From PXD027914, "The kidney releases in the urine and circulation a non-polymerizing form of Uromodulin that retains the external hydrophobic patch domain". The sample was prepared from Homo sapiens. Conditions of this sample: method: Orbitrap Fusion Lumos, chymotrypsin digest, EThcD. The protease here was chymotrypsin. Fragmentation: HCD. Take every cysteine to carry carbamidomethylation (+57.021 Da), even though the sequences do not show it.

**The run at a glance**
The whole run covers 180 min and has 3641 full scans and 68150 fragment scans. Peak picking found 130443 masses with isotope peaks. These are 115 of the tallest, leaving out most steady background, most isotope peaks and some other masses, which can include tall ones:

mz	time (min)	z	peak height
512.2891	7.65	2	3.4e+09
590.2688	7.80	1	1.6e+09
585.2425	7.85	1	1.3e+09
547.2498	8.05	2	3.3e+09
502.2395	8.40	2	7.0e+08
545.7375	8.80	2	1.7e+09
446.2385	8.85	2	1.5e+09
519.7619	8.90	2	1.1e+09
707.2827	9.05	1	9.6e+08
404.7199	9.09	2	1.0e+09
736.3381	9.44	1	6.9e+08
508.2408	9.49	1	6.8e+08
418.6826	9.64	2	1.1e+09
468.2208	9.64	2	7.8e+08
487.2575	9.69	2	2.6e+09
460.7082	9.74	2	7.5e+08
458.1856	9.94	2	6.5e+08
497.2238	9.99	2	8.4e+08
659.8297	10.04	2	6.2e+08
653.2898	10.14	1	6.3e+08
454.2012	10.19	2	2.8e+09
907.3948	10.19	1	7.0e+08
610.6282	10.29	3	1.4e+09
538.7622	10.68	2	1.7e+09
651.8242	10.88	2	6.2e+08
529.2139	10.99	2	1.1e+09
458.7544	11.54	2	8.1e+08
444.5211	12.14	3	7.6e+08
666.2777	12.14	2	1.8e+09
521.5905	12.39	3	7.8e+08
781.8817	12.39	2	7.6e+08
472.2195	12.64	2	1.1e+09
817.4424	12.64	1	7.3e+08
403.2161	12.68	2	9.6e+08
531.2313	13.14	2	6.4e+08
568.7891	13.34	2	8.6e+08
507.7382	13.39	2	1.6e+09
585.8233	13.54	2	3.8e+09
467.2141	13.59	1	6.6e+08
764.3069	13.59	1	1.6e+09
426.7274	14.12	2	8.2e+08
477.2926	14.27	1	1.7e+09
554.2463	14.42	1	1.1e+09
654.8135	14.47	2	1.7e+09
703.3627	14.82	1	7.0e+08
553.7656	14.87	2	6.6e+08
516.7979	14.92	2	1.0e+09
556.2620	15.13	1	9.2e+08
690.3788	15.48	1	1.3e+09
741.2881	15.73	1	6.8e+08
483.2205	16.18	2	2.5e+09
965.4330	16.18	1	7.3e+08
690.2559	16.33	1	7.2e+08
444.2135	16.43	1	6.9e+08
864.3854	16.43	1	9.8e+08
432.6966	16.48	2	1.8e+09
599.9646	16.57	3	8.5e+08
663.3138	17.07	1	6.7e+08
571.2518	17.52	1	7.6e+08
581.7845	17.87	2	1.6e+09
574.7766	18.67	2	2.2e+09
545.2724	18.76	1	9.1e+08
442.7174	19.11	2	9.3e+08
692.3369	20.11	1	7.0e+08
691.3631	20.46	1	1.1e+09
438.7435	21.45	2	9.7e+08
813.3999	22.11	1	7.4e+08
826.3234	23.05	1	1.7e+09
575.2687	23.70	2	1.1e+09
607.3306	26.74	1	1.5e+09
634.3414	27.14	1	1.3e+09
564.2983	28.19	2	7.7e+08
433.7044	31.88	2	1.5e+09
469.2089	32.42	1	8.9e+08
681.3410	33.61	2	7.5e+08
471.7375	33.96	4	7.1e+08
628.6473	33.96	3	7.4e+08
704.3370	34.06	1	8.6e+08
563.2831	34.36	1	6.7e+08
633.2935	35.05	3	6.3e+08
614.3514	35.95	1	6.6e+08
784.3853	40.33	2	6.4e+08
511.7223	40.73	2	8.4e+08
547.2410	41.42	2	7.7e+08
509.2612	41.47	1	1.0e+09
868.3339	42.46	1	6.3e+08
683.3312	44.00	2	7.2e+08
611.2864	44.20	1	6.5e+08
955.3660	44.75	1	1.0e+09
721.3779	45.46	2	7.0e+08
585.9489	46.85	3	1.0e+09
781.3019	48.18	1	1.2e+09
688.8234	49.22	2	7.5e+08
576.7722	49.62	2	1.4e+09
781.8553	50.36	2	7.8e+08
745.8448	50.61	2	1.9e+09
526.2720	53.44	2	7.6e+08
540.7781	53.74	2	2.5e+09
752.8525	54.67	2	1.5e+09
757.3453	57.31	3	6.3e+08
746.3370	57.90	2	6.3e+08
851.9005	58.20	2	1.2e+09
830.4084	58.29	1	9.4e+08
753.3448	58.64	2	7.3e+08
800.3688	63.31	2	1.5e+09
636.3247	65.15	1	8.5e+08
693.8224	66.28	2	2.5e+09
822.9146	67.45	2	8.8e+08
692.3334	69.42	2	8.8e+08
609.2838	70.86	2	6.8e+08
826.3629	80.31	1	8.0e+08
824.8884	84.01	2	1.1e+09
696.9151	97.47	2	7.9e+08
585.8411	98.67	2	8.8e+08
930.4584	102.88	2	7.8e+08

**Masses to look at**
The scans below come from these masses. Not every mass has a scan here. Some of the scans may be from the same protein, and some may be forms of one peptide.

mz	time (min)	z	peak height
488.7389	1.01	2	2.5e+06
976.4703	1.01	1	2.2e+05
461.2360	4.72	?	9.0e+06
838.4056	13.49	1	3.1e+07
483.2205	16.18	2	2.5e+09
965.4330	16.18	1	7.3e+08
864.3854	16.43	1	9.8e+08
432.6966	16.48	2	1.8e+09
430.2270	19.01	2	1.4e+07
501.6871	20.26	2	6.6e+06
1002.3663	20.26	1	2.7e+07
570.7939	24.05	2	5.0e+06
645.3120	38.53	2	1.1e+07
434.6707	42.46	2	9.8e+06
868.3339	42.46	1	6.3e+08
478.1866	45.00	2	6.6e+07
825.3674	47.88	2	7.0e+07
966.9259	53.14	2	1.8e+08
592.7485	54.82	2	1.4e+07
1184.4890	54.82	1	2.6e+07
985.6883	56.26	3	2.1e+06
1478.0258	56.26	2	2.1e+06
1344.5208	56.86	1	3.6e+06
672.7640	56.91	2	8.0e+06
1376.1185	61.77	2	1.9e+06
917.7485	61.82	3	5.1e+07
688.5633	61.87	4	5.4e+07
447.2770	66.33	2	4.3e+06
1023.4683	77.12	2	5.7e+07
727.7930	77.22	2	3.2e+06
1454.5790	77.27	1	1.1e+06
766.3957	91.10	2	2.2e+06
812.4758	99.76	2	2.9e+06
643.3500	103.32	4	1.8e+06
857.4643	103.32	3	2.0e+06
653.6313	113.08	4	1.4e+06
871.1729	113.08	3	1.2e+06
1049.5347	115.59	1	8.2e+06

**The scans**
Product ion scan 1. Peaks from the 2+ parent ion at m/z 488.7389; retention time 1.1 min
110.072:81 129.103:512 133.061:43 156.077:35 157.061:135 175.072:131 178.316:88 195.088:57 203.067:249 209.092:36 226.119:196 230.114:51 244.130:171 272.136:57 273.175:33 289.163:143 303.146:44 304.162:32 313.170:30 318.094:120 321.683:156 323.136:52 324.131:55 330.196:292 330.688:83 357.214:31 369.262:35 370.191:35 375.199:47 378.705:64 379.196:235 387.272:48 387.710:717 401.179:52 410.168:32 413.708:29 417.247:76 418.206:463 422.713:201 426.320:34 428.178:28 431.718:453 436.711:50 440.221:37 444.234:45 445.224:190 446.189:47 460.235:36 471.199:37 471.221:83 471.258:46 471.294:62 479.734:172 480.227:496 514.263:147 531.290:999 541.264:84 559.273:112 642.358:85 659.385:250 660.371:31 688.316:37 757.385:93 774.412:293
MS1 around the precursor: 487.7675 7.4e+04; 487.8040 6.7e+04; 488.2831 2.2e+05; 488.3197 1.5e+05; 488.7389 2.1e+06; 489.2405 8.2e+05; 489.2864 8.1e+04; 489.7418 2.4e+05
Leading candidate: SDDKLERN (very strong, 99%)
From: Atrial natriuretic peptide receptor 3 (NPR3, P17342)
Ion assignments:
133.06,y1
289.16,y2
418.21,y3
531.29,y4
659.39,y5
330.20,y5^2
774.41,y6
387.71,y6^2
445.22,y7^2
203.07,b2
318.09,b3
446.19,b4
559.27,b5
688.32,b6
422.71,b7^2
272.14,y2-NH3
401.18,y3-NH3
514.26,y4-NH3
642.36,y5-NH3
321.68,y5-NH3^2
757.39,y6-NH3
378.71,y6-H2O^2
379.20,y6-NH3^2
436.71,y7-NH3^2
428.18,b4-H2O
541.26,b5-H2O
413.71,b7-H2O^2
175.07,a2
479.73,p-H2O^2
480.23,p-NH3^2
244.13,internal-DK
357.21,internal-DKL

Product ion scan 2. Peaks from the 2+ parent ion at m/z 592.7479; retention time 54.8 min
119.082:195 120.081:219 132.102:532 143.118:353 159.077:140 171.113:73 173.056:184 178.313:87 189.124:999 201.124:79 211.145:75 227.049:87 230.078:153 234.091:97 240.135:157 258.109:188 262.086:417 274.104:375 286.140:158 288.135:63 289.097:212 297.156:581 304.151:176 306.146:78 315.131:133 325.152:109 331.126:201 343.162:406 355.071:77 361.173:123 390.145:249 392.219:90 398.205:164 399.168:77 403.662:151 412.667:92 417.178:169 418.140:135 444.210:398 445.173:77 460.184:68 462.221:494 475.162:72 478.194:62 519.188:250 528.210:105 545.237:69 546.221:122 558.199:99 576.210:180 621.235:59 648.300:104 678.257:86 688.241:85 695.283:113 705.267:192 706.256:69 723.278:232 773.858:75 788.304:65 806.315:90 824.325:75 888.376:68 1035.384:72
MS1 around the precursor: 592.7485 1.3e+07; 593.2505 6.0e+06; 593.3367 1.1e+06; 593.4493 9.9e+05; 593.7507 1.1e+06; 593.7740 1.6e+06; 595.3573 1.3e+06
Leading candidate: TCQEGFTGDGL (very strong, 99%)
From: Uromodulin (UMOD, P07911)
Ion assignments:
132.10,y1
189.12,y2
304.15,y3
361.17,y4
462.22,y5
262.09,b2
390.15,b3
519.19,b4
576.21,b5
723.28,b6
824.33,b7
171.11,y2-H2O
286.14,y3-H2O
343.16,y4-H2O
444.21,y5-H2O
648.30,y7-H2O
558.20,b5-H2O
705.27,b6-H2O
706.26,b6-NH3
806.32,b7-H2O
1035.38,b10-H2O
234.09,a2
695.28,a6
159.08,internal-TG
173.06,internal-GD
230.08,internal-GDG
258.11,internal-QE
274.10,internal-TGD
288.14,internal-GFT-H2O
289.10,internal-CQ
306.15,internal-GFT
315.13,internal-QEG
331.13,internal-TGDG
418.14,internal-CQE
475.16,internal-CQEG
120.08,immonium F

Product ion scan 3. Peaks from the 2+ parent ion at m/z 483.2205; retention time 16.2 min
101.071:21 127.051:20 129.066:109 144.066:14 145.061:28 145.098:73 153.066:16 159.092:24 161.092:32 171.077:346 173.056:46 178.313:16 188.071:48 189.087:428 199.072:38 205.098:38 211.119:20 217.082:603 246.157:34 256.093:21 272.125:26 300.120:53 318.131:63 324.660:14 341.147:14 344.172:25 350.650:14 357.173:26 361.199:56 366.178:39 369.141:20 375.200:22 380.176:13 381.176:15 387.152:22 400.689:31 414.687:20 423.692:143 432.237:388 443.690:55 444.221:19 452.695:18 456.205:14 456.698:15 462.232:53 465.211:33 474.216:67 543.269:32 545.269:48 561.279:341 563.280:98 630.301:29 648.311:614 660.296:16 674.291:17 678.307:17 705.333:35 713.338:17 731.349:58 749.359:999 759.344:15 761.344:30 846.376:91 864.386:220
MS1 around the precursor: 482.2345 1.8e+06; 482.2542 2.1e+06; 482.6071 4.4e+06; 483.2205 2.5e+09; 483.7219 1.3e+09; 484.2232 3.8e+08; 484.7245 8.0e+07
Leading candidate: TDTSEARW (very strong, 99%)
From: Uromodulin (UMOD, P07911)
Ion assignments:
205.10,y1
361.20,y2
432.24,y3
561.28,y4
648.31,y5
324.66,y5^2
749.36,y6
864.39,y7
217.08,b2
318.13,b3
761.34,b7
381.18,b7^2
344.17,y2-NH3
543.27,y4-H2O
630.30,y5-H2O
731.35,y6-H2O
366.18,y6-H2O^2
846.38,y7-H2O
423.69,y7-H2O^2
199.07,b2-H2O
300.12,b3-H2O
387.15,b4-H2O
189.09,a2
474.22,p-H2O^2
444.22,internal-SEAR
159.09,immonium W

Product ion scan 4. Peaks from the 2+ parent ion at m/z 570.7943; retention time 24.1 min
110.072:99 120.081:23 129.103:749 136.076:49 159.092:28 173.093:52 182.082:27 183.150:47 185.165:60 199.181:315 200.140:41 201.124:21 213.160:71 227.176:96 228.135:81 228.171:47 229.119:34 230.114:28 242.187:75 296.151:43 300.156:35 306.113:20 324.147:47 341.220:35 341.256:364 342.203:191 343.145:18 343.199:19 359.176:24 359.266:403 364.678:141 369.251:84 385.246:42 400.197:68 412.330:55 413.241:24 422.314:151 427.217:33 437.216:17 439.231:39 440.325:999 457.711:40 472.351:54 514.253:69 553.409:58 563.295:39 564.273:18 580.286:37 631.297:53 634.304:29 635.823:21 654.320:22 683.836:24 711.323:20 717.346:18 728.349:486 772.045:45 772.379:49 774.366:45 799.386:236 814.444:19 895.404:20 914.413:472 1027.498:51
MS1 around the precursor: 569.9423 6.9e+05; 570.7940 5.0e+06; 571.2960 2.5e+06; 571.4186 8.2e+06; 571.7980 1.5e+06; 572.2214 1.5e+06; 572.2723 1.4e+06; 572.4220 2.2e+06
Leading candidate: IIDAPGHRDF (very strong, 99%)
From: Elongation factor 1-alpha 1 (EEF1A1, P68104) (or a close relative)
Ion assignments:
437.22,y3
631.30,y5
728.35,y6
364.68,y6^2
799.39,y7
400.20,y7^2
914.41,y8
457.71,y8^2
1027.50,y9
514.25,y9^2
227.18,b2
342.20,b3
413.24,b4
711.32,y6-NH3
199.18,a2
385.25,a4
300.16,internal-IDA
110.07,immonium H
120.08,immonium F

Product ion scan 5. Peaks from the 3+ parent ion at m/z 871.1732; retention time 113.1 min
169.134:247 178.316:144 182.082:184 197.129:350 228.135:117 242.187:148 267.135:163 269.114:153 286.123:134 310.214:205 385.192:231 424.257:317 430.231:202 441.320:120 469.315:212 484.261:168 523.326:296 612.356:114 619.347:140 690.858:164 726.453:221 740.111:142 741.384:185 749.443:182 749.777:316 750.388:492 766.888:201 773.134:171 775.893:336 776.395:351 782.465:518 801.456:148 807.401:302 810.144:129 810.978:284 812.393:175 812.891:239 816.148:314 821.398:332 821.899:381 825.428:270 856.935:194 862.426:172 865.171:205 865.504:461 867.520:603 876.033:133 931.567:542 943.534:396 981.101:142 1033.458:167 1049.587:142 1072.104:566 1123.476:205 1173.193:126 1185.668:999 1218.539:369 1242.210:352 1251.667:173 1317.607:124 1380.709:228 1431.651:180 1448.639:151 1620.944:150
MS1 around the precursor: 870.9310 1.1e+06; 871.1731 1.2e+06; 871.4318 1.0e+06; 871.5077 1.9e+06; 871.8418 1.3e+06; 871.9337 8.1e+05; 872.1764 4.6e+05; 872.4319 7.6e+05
Leading candidate: KIGGIGTVPVGRVETGVLKPGMVVTF (strong, 90%)
From: Elongation factor 1-alpha 1 (EEF1A1, P68104) (or a close relative)
Ion assignments:
267.14,y2
750.39,y7
943.53,y18^2
1072.10,y21^2
1185.67,y24^2
1242.21,y25^2
242.19,b2
469.32,b5
726.45,b8
1620.94,b17
810.98,b17^2
867.52,b18^2
931.57,b19^2
1173.19,b24^2
441.32,a5
865.17,p-H2O^3
865.50,p-NH3^3
228.14,internal-IGG
286.12,internal-PGM
385.19,internal-PGMV
484.26,internal-PGMVV

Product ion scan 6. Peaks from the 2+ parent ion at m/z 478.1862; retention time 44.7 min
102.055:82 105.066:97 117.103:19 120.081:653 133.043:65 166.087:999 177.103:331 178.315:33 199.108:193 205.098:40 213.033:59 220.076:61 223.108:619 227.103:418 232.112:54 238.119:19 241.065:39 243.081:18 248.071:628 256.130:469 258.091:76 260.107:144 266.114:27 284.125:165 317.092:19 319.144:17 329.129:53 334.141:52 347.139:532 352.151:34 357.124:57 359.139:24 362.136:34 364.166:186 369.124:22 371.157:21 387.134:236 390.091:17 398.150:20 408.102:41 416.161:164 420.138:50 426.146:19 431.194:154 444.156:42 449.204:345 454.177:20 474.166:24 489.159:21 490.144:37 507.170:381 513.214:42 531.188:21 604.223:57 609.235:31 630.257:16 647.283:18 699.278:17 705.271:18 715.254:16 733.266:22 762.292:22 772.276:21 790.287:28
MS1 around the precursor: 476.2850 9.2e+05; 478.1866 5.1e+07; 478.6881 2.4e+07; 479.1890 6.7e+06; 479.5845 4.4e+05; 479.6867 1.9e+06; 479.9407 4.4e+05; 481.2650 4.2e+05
Leading candidate: SCVCPEGF (very strong, 99%)
From: Uromodulin (UMOD, P07911)
Ion assignments:
166.09,y1
223.11,y2
352.15,y3
449.20,y4
609.24,y5
248.07,b2
347.14,b3
507.17,b4
604.22,b5
733.27,b6
790.29,b7
205.10,y2-H2O
334.14,y3-H2O
431.19,y4-H2O
329.13,b3-H2O
489.16,b4-H2O
715.25,b6-H2O
772.28,b7-H2O
220.08,a2
319.14,a3
705.27,a6
762.29,a7
199.11,internal-PE-CO
227.10,internal-PE
232.11,internal-CV-CO
258.09,internal-CP
260.11,internal-CV
266.11,internal-PEG-H2O
284.13,internal-PEG
369.12,internal-CPE-H2O
387.13,internal-CPE
420.14,internal-CVC
444.16,internal-CPEG
102.06,immonium E
120.08,immonium F
133.04,immonium C(cam)

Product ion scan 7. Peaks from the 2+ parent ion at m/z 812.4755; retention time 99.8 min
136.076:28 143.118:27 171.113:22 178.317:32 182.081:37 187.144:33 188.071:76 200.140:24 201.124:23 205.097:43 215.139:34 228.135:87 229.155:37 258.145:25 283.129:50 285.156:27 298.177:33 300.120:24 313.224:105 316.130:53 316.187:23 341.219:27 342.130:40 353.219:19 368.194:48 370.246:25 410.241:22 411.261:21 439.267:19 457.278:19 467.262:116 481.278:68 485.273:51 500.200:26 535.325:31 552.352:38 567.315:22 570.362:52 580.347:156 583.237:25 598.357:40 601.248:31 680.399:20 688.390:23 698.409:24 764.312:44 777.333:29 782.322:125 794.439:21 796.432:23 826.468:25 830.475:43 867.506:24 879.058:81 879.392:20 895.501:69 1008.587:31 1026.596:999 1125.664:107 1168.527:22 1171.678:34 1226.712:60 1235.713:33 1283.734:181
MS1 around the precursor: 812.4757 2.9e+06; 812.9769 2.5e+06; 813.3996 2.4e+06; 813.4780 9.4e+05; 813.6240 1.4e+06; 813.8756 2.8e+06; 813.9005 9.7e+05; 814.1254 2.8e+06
Leading candidate: IGGIGTVPVGRVETGVL (very strong, 99%)
From: Elongation factor 1-alpha 1 (EEF1A1, P68104) (or a close relative)
Ion assignments:
830.48,y8
1026.60,y10
1125.66,y11
1226.71,y12
1283.73,y13
171.11,b2
228.14,b3
341.22,b4
598.36,b7
1235.71,b13
1008.59,y10-H2O
481.28,b6-H2O
580.35,b7-H2O
688.39,b15-H2O^2
143.12,a2
200.14,a3
313.22,a4
570.36,a7
201.12,internal-TV
258.15,internal-GTV
285.16,internal-GGIG
298.18,internal-TVP
353.22,internal-VPVG

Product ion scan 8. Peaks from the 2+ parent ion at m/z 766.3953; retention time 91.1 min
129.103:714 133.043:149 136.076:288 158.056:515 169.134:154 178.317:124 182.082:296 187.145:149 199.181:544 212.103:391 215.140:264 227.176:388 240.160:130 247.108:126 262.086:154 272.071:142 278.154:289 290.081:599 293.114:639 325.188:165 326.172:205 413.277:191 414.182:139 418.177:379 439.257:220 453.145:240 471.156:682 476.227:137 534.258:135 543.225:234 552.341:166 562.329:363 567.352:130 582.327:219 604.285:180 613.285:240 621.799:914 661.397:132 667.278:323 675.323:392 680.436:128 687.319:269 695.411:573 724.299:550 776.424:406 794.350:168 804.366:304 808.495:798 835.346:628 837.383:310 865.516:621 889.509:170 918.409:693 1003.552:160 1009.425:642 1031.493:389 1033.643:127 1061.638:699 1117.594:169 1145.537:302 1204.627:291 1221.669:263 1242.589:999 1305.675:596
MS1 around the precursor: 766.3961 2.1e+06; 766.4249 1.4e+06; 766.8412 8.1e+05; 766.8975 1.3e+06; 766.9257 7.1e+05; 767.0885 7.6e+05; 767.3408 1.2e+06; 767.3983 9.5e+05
Leading candidate: GAKPDLILGPVCEY (very strong, 99%)
From: Atrial natriuretic peptide receptor 3 (NPR3, P17342)
Ion assignments:
182.08,y1
471.16,y3
667.28,y5
724.30,y6
837.38,y7
582.33,b6
695.41,b7
808.50,b8
865.52,b9
1061.64,b11
1221.67,b12
293.11,y2-H2O
453.15,y3-H2O
1033.64,a11
326.17,internal-PDL
414.18,internal-GPVC
439.26,internal-PDLI
552.34,internal-PDLIL
133.04,immonium C(cam)
136.08,immonium Y

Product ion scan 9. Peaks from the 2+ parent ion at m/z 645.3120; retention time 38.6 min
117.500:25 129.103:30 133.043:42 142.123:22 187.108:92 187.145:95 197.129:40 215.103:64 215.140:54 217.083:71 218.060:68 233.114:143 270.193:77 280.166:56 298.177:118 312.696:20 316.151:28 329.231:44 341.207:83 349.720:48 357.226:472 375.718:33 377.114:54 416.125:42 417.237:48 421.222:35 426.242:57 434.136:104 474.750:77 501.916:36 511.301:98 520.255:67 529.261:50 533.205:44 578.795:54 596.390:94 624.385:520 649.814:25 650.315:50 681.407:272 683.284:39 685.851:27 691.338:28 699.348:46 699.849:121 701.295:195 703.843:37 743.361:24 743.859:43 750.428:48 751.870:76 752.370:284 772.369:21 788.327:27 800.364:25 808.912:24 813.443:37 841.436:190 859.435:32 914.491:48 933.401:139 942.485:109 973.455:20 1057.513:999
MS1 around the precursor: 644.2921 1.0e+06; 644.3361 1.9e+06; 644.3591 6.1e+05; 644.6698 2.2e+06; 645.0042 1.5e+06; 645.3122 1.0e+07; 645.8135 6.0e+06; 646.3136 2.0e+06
Leading candidate: RLSPGLGCTDVD (very strong, 99%)
From: Uromodulin (UMOD, P07911)
Ion assignments:
233.11,y2
933.40,y9
270.19,b2
357.23,b3
511.30,b5
624.39,b6
312.70,b6^2
681.41,b7
341.21,b7^2
841.44,b8
421.22,b8^2
942.49,b9
1057.51,b10
529.26,b10^2
578.80,b11^2
215.10,y2-H2O
520.26,b10-H2O^2
329.23,a3
596.39,a6
813.44,a8
914.49,a9
217.08,internal-TD
218.06,internal-GC
280.17,internal-LSP-H2O
298.18,internal-LSP
316.15,internal-TDV
377.11,internal-CTD
434.14,internal-GCTD
133.04,immonium C(cam)

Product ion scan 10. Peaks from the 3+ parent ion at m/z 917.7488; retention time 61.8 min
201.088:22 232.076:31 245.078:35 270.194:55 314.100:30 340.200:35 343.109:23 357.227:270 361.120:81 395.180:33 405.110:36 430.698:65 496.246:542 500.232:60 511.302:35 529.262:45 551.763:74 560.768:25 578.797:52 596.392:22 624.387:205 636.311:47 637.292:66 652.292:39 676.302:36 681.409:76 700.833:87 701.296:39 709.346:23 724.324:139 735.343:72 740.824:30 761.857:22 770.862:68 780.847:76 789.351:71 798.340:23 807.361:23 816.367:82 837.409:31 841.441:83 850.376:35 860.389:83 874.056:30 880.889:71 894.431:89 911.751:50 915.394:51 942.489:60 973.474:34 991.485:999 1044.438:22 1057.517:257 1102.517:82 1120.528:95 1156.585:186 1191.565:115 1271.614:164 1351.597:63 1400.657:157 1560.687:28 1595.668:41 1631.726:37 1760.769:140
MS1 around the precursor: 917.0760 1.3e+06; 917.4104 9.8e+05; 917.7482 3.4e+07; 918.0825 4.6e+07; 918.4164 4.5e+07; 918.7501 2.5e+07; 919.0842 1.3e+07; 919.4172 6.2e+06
Relative to scan 9, this peptide measures about 1461.62 Da heavier. The peaks in common include scan 9's b5, b6, b7, b8, b9, b10, b10^2 and b11^2.
Leading candidate: RLSPGLGCTDVDECAEPGLSHCHAL (very strong, 99%)
From: Uromodulin (UMOD, P07911)
Ion assignments:
340.20,y3
500.23,y4
637.29,y5
724.32,y6
837.41,y7
894.43,y8
991.49,y9
496.25,y9^2
1120.53,y10
560.77,y10^2
1191.57,y11
1351.60,y12
676.30,y12^2
740.82,y13^2
1595.67,y14
798.34,y14^2
270.19,b2
357.23,b3
511.30,b5
624.39,b6
681.41,b7
841.44,b8
942.49,b9
1057.52,b10
529.26,b10^2
1156.59,b11
578.80,b11^2
1271.61,b12
636.31,b12^2
1400.66,b13
700.83,b13^2
1560.69,b14
780.85,b14^2
1631.73,b15
816.37,b15^2
1760.77,b16
880.89,b16^2
973.47,y9-H2O
1102.52,y10-H2O
551.76,y10-H2O^2
807.36,b15-H2O^2
596.39,a6
911.75,p-H2O^3
201.09,internal-AE
232.08,internal-CA
245.08,internal-DE
343.11,internal-ECA-H2O
361.12,internal-ECA
405.11,internal-DEC
652.29,internal-PGLSHC

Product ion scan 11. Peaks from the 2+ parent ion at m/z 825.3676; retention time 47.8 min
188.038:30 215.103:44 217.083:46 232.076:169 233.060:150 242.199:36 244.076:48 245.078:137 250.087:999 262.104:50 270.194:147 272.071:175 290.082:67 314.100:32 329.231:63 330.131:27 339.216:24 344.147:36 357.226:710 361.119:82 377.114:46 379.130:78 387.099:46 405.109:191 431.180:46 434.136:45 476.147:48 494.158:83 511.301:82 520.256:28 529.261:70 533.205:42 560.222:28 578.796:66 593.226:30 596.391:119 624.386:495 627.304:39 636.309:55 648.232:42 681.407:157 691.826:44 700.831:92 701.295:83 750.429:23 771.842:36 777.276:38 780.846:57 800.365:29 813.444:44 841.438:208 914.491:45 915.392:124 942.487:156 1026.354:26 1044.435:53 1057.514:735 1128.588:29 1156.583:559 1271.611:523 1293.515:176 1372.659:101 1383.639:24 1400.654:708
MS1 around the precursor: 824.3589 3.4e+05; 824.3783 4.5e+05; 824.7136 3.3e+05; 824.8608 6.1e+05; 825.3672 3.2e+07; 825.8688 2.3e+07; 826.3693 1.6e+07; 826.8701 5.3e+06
Against scan 9, this peptide measures about 360.11 Da heavier. Shared peaks include that scan's b5, b6, b7, b8, b9, b10, b10^2 and b11^2. Shifted by that mass: scan 9's y2 to 593.23 (y5 here), y9 to 1293.52 (y12 here).
Leading candidate: RLSPGLGCTDVDECA (very strong, 99%)
From: Uromodulin (UMOD, P07911)
Ion assignments:
250.09,y2
379.13,y3
494.16,y4
593.23,y5
1026.35,y9
1293.52,y12
270.19,b2
357.23,b3
511.30,b5
624.39,b6
681.41,b7
841.44,b8
942.49,b9
1057.51,b10
529.26,b10^2
1156.58,b11
578.80,b11^2
1271.61,b12
636.31,b12^2
1400.65,b13
700.83,b13^2
780.85,b14^2
232.08,y2-H2O
361.12,y3-H2O
476.15,y4-H2O
339.22,b3-H2O
520.26,b10-H2O^2
627.30,b12-H2O^2
1383.64,b13-NH3
691.83,b13-H2O^2
771.84,b14-H2O^2
242.20,a2
329.23,a3
596.39,a6
813.44,a8
914.49,a9
1128.59,a11
1372.66,a13
215.10,internal-DV
217.08,internal-TD
245.08,internal-DE
272.07,internal-EC-H2O
290.08,internal-EC
330.13,internal-DVD
344.15,internal-VDE
377.11,internal-CTD
387.10,internal-DEC-H2O
405.11,internal-DEC
431.18,internal-TDVD
434.14,internal-GCTD

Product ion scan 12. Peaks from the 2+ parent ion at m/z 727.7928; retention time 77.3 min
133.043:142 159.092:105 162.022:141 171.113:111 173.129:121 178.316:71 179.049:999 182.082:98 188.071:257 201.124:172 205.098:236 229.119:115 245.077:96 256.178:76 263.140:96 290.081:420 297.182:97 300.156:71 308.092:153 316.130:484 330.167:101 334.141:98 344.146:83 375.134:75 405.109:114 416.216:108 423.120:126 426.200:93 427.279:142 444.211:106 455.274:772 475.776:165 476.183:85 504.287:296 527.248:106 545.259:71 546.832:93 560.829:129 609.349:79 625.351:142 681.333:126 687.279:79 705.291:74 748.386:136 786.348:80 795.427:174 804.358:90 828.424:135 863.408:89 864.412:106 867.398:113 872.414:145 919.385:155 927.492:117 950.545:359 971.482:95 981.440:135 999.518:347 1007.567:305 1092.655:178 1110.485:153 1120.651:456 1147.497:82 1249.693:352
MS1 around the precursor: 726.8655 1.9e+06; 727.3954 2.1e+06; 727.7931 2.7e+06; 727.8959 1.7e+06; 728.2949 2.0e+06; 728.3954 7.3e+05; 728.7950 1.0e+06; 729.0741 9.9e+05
Leading candidate: TGDGLTCVDLDEC (very strong, 99%)
From: Uromodulin (UMOD, P07911)
Ion assignments:
179.05,y1
308.09,y2
423.12,y3
444.21,b5
545.26,b6
705.29,b7
804.36,b8
919.39,b9
1147.50,b11
290.08,y2-H2O
405.11,y3-H2O
426.20,b5-H2O
527.25,b6-H2O
687.28,b7-H2O
786.35,b8-H2O
416.22,a5
344.15,internal-DLD
375.13,internal-CVD
476.18,internal-TCVD
133.04,immonium C(cam)

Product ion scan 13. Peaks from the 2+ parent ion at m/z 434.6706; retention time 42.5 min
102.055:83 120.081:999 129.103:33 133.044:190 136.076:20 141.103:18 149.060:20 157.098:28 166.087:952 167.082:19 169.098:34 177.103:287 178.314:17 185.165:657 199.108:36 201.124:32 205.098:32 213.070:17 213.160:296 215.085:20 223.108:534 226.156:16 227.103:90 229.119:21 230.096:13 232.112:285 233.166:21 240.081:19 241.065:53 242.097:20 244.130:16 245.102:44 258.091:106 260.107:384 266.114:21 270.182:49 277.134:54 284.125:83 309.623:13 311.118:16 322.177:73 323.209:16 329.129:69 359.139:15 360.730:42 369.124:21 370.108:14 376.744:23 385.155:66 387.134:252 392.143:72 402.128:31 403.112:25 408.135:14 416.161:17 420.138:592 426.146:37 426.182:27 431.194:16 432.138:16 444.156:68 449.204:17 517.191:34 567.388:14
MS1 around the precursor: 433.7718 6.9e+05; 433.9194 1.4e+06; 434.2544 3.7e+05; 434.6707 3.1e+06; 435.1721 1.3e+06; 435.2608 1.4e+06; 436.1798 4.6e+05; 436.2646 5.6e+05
Relative to scan 6, the neutral mass is about 87.03 Da lighter. Recurring here: scan 6's y1, y2 and y4. Shifted by that mass: scan 6's b3 to 260.11 (b2 here), b4 to 420.14 (b3 here), b5 to 517.19 (b4 here).
Leading candidate: CVCPEGF (very strong, 99%)
From: Uromodulin (UMOD, P07911)
Ion assignments:
166.09,y1
223.11,y2
449.20,y4
260.11,b2
420.14,b3
517.19,b4
205.10,y2-H2O
431.19,y4-H2O
242.10,b2-H2O
402.13,b3-H2O
133.04,a1
232.11,a2
392.14,a3
199.11,internal-PE-CO
227.10,internal-PE
230.10,internal-CP-CO
258.09,internal-CP
266.11,internal-PEG-H2O
284.13,internal-PEG
369.12,internal-CPE-H2O
387.13,internal-CPE
444.16,internal-CPEG
102.06,immonium E
120.08,immonium F

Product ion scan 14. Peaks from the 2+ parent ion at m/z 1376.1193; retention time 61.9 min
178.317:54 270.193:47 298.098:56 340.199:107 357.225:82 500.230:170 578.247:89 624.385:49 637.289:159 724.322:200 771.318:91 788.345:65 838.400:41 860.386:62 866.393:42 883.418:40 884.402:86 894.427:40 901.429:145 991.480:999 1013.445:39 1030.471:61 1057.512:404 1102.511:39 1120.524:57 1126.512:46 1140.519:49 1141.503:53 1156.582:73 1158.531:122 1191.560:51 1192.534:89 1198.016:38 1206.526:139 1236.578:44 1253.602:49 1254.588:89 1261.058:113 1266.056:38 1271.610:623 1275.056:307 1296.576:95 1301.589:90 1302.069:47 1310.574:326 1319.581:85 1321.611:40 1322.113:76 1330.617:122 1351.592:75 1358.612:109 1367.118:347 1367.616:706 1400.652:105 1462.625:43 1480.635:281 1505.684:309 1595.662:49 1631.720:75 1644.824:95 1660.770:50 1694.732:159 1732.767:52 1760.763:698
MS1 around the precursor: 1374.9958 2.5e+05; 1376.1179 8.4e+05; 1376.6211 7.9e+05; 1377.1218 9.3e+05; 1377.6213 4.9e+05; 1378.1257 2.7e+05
Same neutral mass as scan 10, in a different charge state and at about the same time. Shared peaks include that scan's y5, y6, y8, y9, y10, y11, y12 and y14.
Leading candidate: RLSPGLGCTDVDECAEPGLSHCHAL (very strong, 99%)
From: Uromodulin (UMOD, P07911)
Ion assignments:
340.20,y3
500.23,y4
637.29,y5
724.32,y6
894.43,y8
991.48,y9
1120.52,y10
1191.56,y11
1351.59,y12
1480.64,y13
1595.66,y14
1694.73,y15
1198.02,y22^2
270.19,b2
357.23,b3
624.39,b6
1057.51,b10
1156.58,b11
1271.61,b12
1400.65,b13
1631.72,b15
1760.76,b16
1126.51,b21^2
1206.53,b22^2
1275.06,b23^2
1310.57,b24^2
1102.51,y10-H2O
1462.63,y13-H2O
1253.60,b12-H2O
1254.59,b12-NH3
1266.06,b23-H2O^2
1302.07,b24-NH3^2
1732.77,a16
1367.12,p-H2O^2
1367.62,p-NH3^2
298.10,internal-HC

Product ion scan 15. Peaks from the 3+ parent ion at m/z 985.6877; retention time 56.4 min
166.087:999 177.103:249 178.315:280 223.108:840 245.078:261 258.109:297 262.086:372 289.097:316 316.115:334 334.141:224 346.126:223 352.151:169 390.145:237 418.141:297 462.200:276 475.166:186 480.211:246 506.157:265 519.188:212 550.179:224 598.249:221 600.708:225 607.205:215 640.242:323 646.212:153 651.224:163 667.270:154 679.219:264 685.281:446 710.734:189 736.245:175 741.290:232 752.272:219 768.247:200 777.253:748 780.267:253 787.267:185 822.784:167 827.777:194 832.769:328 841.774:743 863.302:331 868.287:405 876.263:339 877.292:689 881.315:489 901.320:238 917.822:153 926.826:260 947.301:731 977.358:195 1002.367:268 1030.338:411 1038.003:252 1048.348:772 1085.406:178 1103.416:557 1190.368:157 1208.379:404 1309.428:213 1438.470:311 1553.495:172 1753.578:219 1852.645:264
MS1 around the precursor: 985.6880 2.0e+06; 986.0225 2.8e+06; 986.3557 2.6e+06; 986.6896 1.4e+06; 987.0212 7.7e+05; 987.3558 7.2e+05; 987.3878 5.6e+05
Leading candidate: CSECHSN[+0.9840]ATCTEDEAVTTCTCQEGF (strong, 90%)
From: Uromodulin (UMOD, P07911)
Ion assignments:
166.09,y1
223.11,y2
352.15,y3
480.21,y4
640.24,y5
741.29,y6
901.32,y7
1002.37,y8
1103.42,y9
876.26,b7
947.30,b8
1048.35,b9
1208.38,b10
1309.43,b11
1438.47,b12
1553.50,b13
777.25,b13^2
841.77,b14^2
1753.58,b15
877.29,b15^2
1852.65,b16
926.83,b16^2
977.36,b17^2
334.14,y3-H2O
462.20,y4-H2O
1085.41,y9-H2O
1030.34,b9-H2O
1190.37,b10-H2O
646.21,b11-H2O^2
710.73,b12-H2O^2
768.25,b13-H2O^2
832.77,b14-H2O^2
868.29,b15-H2O^2
917.82,b16-H2O^2
245.08,internal-ED
258.11,internal-QE
262.09,internal-TC
289.10,internal-CQ
316.12,internal-DEA
346.13,internal-TED
390.15,internal-TCQ
418.14,internal-CQE
475.17,internal-TEDE
506.16,internal-CTED
519.19,internal-TCQE
550.18,internal-CTCQ

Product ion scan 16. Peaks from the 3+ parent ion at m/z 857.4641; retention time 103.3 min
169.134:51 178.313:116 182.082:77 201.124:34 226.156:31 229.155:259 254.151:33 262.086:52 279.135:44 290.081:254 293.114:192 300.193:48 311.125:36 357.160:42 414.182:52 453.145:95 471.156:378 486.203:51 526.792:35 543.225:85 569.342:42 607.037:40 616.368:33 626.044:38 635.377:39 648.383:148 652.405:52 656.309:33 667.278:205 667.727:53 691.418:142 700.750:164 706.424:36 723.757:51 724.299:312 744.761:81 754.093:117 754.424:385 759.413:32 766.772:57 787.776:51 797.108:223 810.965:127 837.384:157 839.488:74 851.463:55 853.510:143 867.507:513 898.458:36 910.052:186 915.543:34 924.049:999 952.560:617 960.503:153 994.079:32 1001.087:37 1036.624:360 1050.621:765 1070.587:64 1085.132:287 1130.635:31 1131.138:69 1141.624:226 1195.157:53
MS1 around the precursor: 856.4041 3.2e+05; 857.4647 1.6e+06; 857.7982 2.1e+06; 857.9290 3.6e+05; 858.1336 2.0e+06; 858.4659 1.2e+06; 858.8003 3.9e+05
Compared with scan 8, the neutral mass is about 1038.59 Da heavier. The peaks in common include scan 8's y1, y3, y5, y6 and y7.
Leading candidate: SLVDRVAAARGAKPDLILGPVCEY (very strong, 99%)
From: Atrial natriuretic peptide receptor 3 (NPR3, P17342)
Ion assignments:
182.08,y1
311.13,y2
471.16,y3
667.28,y5
724.30,y6
837.38,y7
201.12,b2
300.19,b3
648.38,b13^2
754.42,b15^2
810.97,b16^2
867.51,b17^2
924.05,b18^2
952.56,b19^2
1001.09,b20^2
1050.62,b21^2
1130.64,b22^2
1195.16,b23^2
293.11,y2-H2O
453.15,y3-H2O
915.54,b18-NH3^2
851.46,p-H2O^3
226.16,internal-KP
254.15,internal-GPV
262.09,internal-CE-CO
290.08,internal-CE
357.16,internal-PVC
414.18,internal-GPVC
486.20,internal-PVCE
1131.14,b22^2 iso1

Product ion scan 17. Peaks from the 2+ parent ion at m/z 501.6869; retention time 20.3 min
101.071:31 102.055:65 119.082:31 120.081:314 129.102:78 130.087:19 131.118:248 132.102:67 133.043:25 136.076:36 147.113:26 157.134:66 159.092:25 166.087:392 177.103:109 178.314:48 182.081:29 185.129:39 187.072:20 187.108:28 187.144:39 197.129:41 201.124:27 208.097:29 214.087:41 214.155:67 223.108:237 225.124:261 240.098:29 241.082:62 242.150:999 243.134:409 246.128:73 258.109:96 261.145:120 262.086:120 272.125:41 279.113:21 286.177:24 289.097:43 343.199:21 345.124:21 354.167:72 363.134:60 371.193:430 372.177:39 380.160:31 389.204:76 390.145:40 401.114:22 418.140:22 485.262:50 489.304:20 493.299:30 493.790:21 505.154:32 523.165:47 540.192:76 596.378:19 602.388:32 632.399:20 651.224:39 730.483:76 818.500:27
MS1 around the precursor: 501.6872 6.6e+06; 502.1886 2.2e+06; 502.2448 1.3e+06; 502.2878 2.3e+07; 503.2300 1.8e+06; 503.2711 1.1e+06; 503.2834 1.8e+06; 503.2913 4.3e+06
Leading candidate: TCTCQEGF (very strong, 99%)
From: Uromodulin (UMOD, P07911)
Ion assignments:
166.09,y1
223.11,y2
262.09,b2
363.13,b3
523.17,b4
651.22,b5
345.12,b3-H2O
505.15,b4-H2O
390.15,internal-TCQ
418.14,internal-CQE
101.07,immonium Q
102.06,immonium E
120.08,immonium F
133.04,immonium C(cam)

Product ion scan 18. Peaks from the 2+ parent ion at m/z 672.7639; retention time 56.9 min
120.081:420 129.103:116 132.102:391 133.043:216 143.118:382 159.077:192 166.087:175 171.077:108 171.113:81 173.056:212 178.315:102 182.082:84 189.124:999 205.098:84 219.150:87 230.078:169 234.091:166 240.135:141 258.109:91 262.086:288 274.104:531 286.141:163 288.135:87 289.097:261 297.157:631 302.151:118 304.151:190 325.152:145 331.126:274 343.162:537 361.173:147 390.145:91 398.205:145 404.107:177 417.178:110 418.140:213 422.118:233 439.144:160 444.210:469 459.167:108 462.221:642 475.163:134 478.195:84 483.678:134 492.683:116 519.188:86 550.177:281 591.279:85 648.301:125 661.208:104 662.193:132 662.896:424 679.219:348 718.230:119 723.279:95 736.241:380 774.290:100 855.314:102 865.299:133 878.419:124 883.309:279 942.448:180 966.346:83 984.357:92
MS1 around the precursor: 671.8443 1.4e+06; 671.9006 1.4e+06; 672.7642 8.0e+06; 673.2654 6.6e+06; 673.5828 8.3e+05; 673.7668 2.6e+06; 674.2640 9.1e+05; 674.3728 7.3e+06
Compared with scan 2, the neutral mass is about 160.03 Da heavier. The peaks in common include scan 2's y1, y2, y3, y4 and y5. Moved by the same mass: scan 2's b2 to 422.12 (b3 here), b3 to 550.18 (b4 here), b4 to 679.22 (b5 here), b5 to 736.24 (b6 here), b6 to 883.31 (b7 here).
Leading candidate: CTCQEGFTGDGL (very strong, 99%)
From: Uromodulin (UMOD, P07911)
Ion assignments:
132.10,y1
189.12,y2
304.15,y3
361.17,y4
462.22,y5
262.09,b2
422.12,b3
550.18,b4
679.22,b5
736.24,b6
883.31,b7
984.36,b8
171.11,y2-H2O
286.14,y3-H2O
343.16,y4-H2O
444.21,y5-H2O
591.28,y6-H2O
648.30,y7-H2O
404.11,b3-H2O
661.21,b5-H2O
662.19,b5-NH3
718.23,b6-H2O
865.30,b7-H2O
966.35,b8-H2O
133.04,a1
234.09,a2
855.31,a7
159.08,internal-TG
173.06,internal-GD
205.10,internal-GF
230.08,internal-GDG
258.11,internal-QE
274.10,internal-TGD
289.10,internal-CQ
331.13,internal-TGDG
390.15,internal-TCQ
418.14,internal-CQE
475.16,internal-CQEG
519.19,internal-TCQE
120.08,immonium F

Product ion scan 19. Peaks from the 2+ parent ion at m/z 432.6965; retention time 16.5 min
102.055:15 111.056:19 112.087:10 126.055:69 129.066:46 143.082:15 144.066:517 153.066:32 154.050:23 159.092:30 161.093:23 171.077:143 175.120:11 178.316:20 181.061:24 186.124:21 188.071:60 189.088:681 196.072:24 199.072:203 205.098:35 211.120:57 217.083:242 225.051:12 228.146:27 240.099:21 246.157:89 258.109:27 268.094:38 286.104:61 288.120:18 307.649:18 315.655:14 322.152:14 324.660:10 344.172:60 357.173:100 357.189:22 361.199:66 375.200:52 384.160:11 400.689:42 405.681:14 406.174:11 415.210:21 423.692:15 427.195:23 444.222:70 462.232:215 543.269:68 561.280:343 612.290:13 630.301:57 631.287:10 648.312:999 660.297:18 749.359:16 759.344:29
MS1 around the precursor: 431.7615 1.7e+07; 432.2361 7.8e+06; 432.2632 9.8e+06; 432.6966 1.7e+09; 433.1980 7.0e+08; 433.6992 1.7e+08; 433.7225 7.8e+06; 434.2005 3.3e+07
Against scan 3, the neutral mass is about 101.05 Da lighter. Recurring here: that scan's y1, y2, y4, y5, y5^2 and y6. Moved by the same mass: scan 3's b3 to 217.08 (b2 here), b7 to 660.30 (b6 here).
Leading candidate: DTSEARW (very strong, 99%)
From: Uromodulin (UMOD, P07911)
Ion assignments:
205.10,y1
361.20,y2
561.28,y4
648.31,y5
324.66,y5^2
749.36,y6
217.08,b2
660.30,b6
344.17,y2-NH3
415.21,y3-NH3
543.27,y4-H2O
630.30,y5-H2O
631.29,y5-NH3
315.66,y5-H2O^2
199.07,b2-H2O
286.10,b3-H2O
189.09,a2
423.69,p-H2O^2
228.15,internal-AR
288.12,internal-SEA
357.19,internal-EAR
444.22,internal-SEAR
102.06,immonium E
112.09,immonium R-NH3
159.09,immonium W

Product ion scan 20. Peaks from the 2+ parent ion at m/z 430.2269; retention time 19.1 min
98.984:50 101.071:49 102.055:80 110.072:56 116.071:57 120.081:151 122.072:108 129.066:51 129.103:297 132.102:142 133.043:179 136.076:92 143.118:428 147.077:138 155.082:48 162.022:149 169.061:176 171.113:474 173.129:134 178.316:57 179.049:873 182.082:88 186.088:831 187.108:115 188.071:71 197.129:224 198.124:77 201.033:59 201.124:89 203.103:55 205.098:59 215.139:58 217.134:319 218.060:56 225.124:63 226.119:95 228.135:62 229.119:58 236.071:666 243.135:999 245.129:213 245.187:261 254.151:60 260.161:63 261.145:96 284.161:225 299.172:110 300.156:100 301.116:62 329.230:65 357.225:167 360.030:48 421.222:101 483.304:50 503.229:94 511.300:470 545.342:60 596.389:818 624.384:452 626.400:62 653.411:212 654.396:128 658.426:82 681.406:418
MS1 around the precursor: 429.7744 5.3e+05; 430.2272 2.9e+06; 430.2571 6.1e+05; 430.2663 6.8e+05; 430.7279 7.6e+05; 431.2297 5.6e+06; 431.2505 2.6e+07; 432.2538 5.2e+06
Relative to scan 9, the neutral mass is about 430.17 Da lighter. The peaks in common include scan 9's b3, b5, b6 and b7. Moved by the same mass: scan 9's y9 to 503.23 (y5 here).
Leading candidate: RLSPGLGC (very strong, 98%)
From: Uromodulin (UMOD, P07911)
Ion assignments:
179.05,y1
236.07,y2
503.23,y5
357.23,b3
511.30,b5
624.38,b6
681.41,b7
218.06,y2-H2O
329.23,a3
483.30,a5
596.39,a6
653.41,a7
421.22,p-H2O^2
228.14,internal-GLG
133.04,immonium C(cam)

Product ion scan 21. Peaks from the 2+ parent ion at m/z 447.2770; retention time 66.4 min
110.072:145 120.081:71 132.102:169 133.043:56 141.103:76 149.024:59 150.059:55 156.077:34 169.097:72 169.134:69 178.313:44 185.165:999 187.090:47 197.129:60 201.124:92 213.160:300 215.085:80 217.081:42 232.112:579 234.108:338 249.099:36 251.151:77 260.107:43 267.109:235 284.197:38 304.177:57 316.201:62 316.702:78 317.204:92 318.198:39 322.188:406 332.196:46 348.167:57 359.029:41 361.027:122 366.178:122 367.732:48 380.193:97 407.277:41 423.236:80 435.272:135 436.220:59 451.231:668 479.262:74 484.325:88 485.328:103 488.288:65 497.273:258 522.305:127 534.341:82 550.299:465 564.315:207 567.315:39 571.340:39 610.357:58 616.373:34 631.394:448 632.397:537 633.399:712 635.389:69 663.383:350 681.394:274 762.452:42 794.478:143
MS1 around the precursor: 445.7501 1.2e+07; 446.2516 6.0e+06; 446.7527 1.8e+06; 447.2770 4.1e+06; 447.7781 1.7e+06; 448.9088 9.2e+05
Leading candidate: VLALHEVL (very strong, 98%)
From: Atrial natriuretic peptide receptor 3 (NPR3, P17342)
Ion assignments:
132.10,y1
497.27,y4
610.36,y5
681.39,y6
794.48,y7
213.16,b2
284.20,b3
534.34,b5
663.38,b6
332.20,b6^2
762.45,b7
479.26,y4-H2O
185.17,a2
635.39,a6
322.19,internal-ALH
348.17,internal-HEV-H2O
366.18,internal-HEV
380.19,internal-LHE
435.27,internal-LALH
451.23,internal-ALHE
110.07,immonium H

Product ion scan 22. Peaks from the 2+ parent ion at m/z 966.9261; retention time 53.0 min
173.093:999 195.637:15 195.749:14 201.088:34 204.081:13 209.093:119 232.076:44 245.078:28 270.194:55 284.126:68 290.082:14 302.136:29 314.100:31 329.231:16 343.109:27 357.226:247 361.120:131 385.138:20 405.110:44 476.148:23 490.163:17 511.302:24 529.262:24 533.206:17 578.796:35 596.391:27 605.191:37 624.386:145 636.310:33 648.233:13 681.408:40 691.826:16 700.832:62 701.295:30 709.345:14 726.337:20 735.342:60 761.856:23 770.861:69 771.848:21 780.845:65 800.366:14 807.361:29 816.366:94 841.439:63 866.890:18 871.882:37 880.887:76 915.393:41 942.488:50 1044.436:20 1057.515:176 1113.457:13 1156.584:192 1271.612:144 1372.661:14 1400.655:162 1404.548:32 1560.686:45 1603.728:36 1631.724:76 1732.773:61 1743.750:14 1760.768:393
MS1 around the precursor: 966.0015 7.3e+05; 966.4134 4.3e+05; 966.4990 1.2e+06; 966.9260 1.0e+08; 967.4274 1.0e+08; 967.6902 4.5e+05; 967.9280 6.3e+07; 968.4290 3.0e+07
Compared with scan 11, this peptide measures about 283.12 Da heavier. Shared peaks include that scan's b10^2, b11, b11^2, b12, b12^2, b13, b13^2 and b14^2. Moved by the same mass: scan 11's y2 to 533.21 (y5 here).
Leading candidate: RLSPGLGCTDVDECAEPG (very strong, 99%)
From: Uromodulin (UMOD, P07911)
Ion assignments:
173.09,y2
302.14,y3
533.21,y5
270.19,b2
357.23,b3
511.30,b5
624.39,b6
681.41,b7
841.44,b8
942.49,b9
1057.52,b10
529.26,b10^2
1156.58,b11
578.80,b11^2
1271.61,b12
636.31,b12^2
1400.66,b13
700.83,b13^2
1560.69,b14
780.85,b14^2
1631.72,b15
816.37,b15^2
1760.77,b16
880.89,b16^2
284.13,y3-H2O
1404.55,y13-H2O
691.83,b13-H2O^2
771.85,b14-H2O^2
807.36,b15-H2O^2
1743.75,b16-NH3
871.88,b16-H2O^2
329.23,a3
596.39,a6
1372.66,a13
1603.73,a15
1732.77,a16
201.09,internal-AE
204.08,internal-CA-CO
232.08,internal-CA
245.08,internal-DE
290.08,internal-EC
343.11,internal-ECA-H2O
361.12,internal-ECA
405.11,internal-DEC
476.15,internal-DECA
490.16,internal-ECAE

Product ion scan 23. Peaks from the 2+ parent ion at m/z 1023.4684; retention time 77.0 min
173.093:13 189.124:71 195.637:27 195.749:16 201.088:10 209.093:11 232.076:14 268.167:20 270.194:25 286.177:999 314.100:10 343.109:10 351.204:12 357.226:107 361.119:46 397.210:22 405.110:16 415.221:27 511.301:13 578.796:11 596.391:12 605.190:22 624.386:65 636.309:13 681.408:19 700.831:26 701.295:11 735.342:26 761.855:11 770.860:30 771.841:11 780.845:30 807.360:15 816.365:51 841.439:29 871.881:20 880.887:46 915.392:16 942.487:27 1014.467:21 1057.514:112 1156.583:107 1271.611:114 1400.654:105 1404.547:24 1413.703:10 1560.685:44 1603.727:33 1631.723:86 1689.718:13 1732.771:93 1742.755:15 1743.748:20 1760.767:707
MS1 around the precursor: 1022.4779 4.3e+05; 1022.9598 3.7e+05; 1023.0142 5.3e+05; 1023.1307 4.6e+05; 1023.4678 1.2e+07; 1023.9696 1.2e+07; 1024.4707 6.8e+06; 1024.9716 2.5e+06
Relative to scan 22, the neutral mass is about 113.08 Da heavier. The peaks in common include scan 22's b13, b13^2, b14, b14^2, b15, b15^2, b16 and b16^2. Moved by the same mass: that scan's y2 to 286.18 (y3 here), y3 to 415.22 (y4 here).
Leading candidate: RLSPGLGCTDVDECAEPGL (very strong, 99%)
From: Uromodulin (UMOD, P07911)
Ion assignments:
189.12,y2
286.18,y3
415.22,y4
1689.72,y16
270.19,b2
357.23,b3
511.30,b5
624.39,b6
681.41,b7
841.44,b8
942.49,b9
1057.51,b10
1156.58,b11
578.80,b11^2
1271.61,b12
636.31,b12^2
1400.65,b13
700.83,b13^2
1560.69,b14
780.85,b14^2
1631.72,b15
816.37,b15^2
1760.77,b16
880.89,b16^2
268.17,y3-H2O
397.21,y4-H2O
1404.55,y13-H2O
771.84,b14-H2O^2
807.36,b15-H2O^2
1742.76,b16-H2O
1743.75,b16-NH3
871.88,b16-H2O^2
596.39,a6
1603.73,a15
1732.77,a16
1014.47,p-H2O^2
173.09,internal-AE-CO
201.09,internal-AE
232.08,internal-CA
343.11,internal-ECA-H2O
361.12,internal-ECA
405.11,internal-DEC

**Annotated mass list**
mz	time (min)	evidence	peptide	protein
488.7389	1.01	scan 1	SDDKLERN	NPR3
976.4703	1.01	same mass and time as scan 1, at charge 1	SDDKLERN	NPR3
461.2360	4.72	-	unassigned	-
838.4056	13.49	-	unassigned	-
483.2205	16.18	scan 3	TDTSEARW	UMOD
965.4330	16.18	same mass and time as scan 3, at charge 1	TDTSEARW	UMOD
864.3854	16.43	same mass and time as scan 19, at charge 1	DTSEARW	UMOD
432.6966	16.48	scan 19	DTSEARW	UMOD
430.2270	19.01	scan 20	RLSPGLGC	UMOD
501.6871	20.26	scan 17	TCTCQEGF	UMOD
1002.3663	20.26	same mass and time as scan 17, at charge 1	TCTCQEGF	UMOD
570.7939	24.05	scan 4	IIDAPGHRDF	EEF1A1 (or a close relative)
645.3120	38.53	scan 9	RLSPGLGCTDVD	UMOD
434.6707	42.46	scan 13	CVCPEGF	UMOD
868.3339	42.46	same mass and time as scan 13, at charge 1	CVCPEGF	UMOD
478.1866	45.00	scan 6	SCVCPEGF	UMOD
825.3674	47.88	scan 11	RLSPGLGCTDVDECA	UMOD
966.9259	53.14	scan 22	RLSPGLGCTDVDECAEPG	UMOD
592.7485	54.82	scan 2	TCQEGFTGDGL	UMOD
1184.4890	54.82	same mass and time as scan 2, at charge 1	TCQEGFTGDGL	UMOD
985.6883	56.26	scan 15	CSECHSN[+0.9840]ATCTEDEAVTTCTCQEGF	UMOD
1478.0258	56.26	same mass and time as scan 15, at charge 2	CSECHSN[+0.9840]ATCTEDEAVTTCTCQEGF	UMOD
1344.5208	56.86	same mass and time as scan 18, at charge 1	CTCQEGFTGDGL	UMOD
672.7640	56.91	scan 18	CTCQEGFTGDGL	UMOD
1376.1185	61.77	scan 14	RLSPGLGCTDVDECAEPGLSHCHAL	UMOD
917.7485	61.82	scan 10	RLSPGLGCTDVDECAEPGLSHCHAL	UMOD
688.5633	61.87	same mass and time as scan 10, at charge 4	RLSPGLGCTDVDECAEPGLSHCHAL	UMOD
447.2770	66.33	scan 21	VLALHEVL	NPR3
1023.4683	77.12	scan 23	RLSPGLGCTDVDECAEPGL	UMOD
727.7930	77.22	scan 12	TGDGLTCVDLDEC	UMOD
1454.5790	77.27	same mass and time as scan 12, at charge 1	TGDGLTCVDLDEC	UMOD
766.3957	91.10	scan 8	GAKPDLILGPVCEY	NPR3
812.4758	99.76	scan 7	IGGIGTVPVGRVETGVL	EEF1A1 (or a close relative)
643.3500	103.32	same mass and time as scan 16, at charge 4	SLVDRVAAARGAKPDLILGPVCEY	NPR3
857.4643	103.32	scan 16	SLVDRVAAARGAKPDLILGPVCEY	NPR3
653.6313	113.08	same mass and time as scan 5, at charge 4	KIGGIGTVPVGRVETGVLKPGMVVTF	EEF1A1 (or a close relative)
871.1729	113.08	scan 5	KIGGIGTVPVGRVETGVLKPGMVVTF	EEF1A1 (or a close relative)
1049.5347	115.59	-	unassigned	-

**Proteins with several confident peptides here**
- Scans 1, 8, 16 and 21: 4 peptides of Atrial natriuretic peptide receptor 3 (NPR3, P17342). These scans cover residues 115-138, 205-212 and 369-376 of its 541 residues.
- Scans 2, 3, 6, 9, 10, 11, 12, 13, 14, 15, 17, 18, 19, 20, 22 and 23: 15 peptides of Uromodulin (UMOD, P07911). These scans cover residues 24-69 and 91-123 of its 640 residues.
- Scans 4, 5 and 7: 3 peptides of Elongation factor 1-alpha 1 (EEF1A1, P68104). These scans cover residues 89-98 and 255-280 of its 462 residues. Each could also come from a close relative.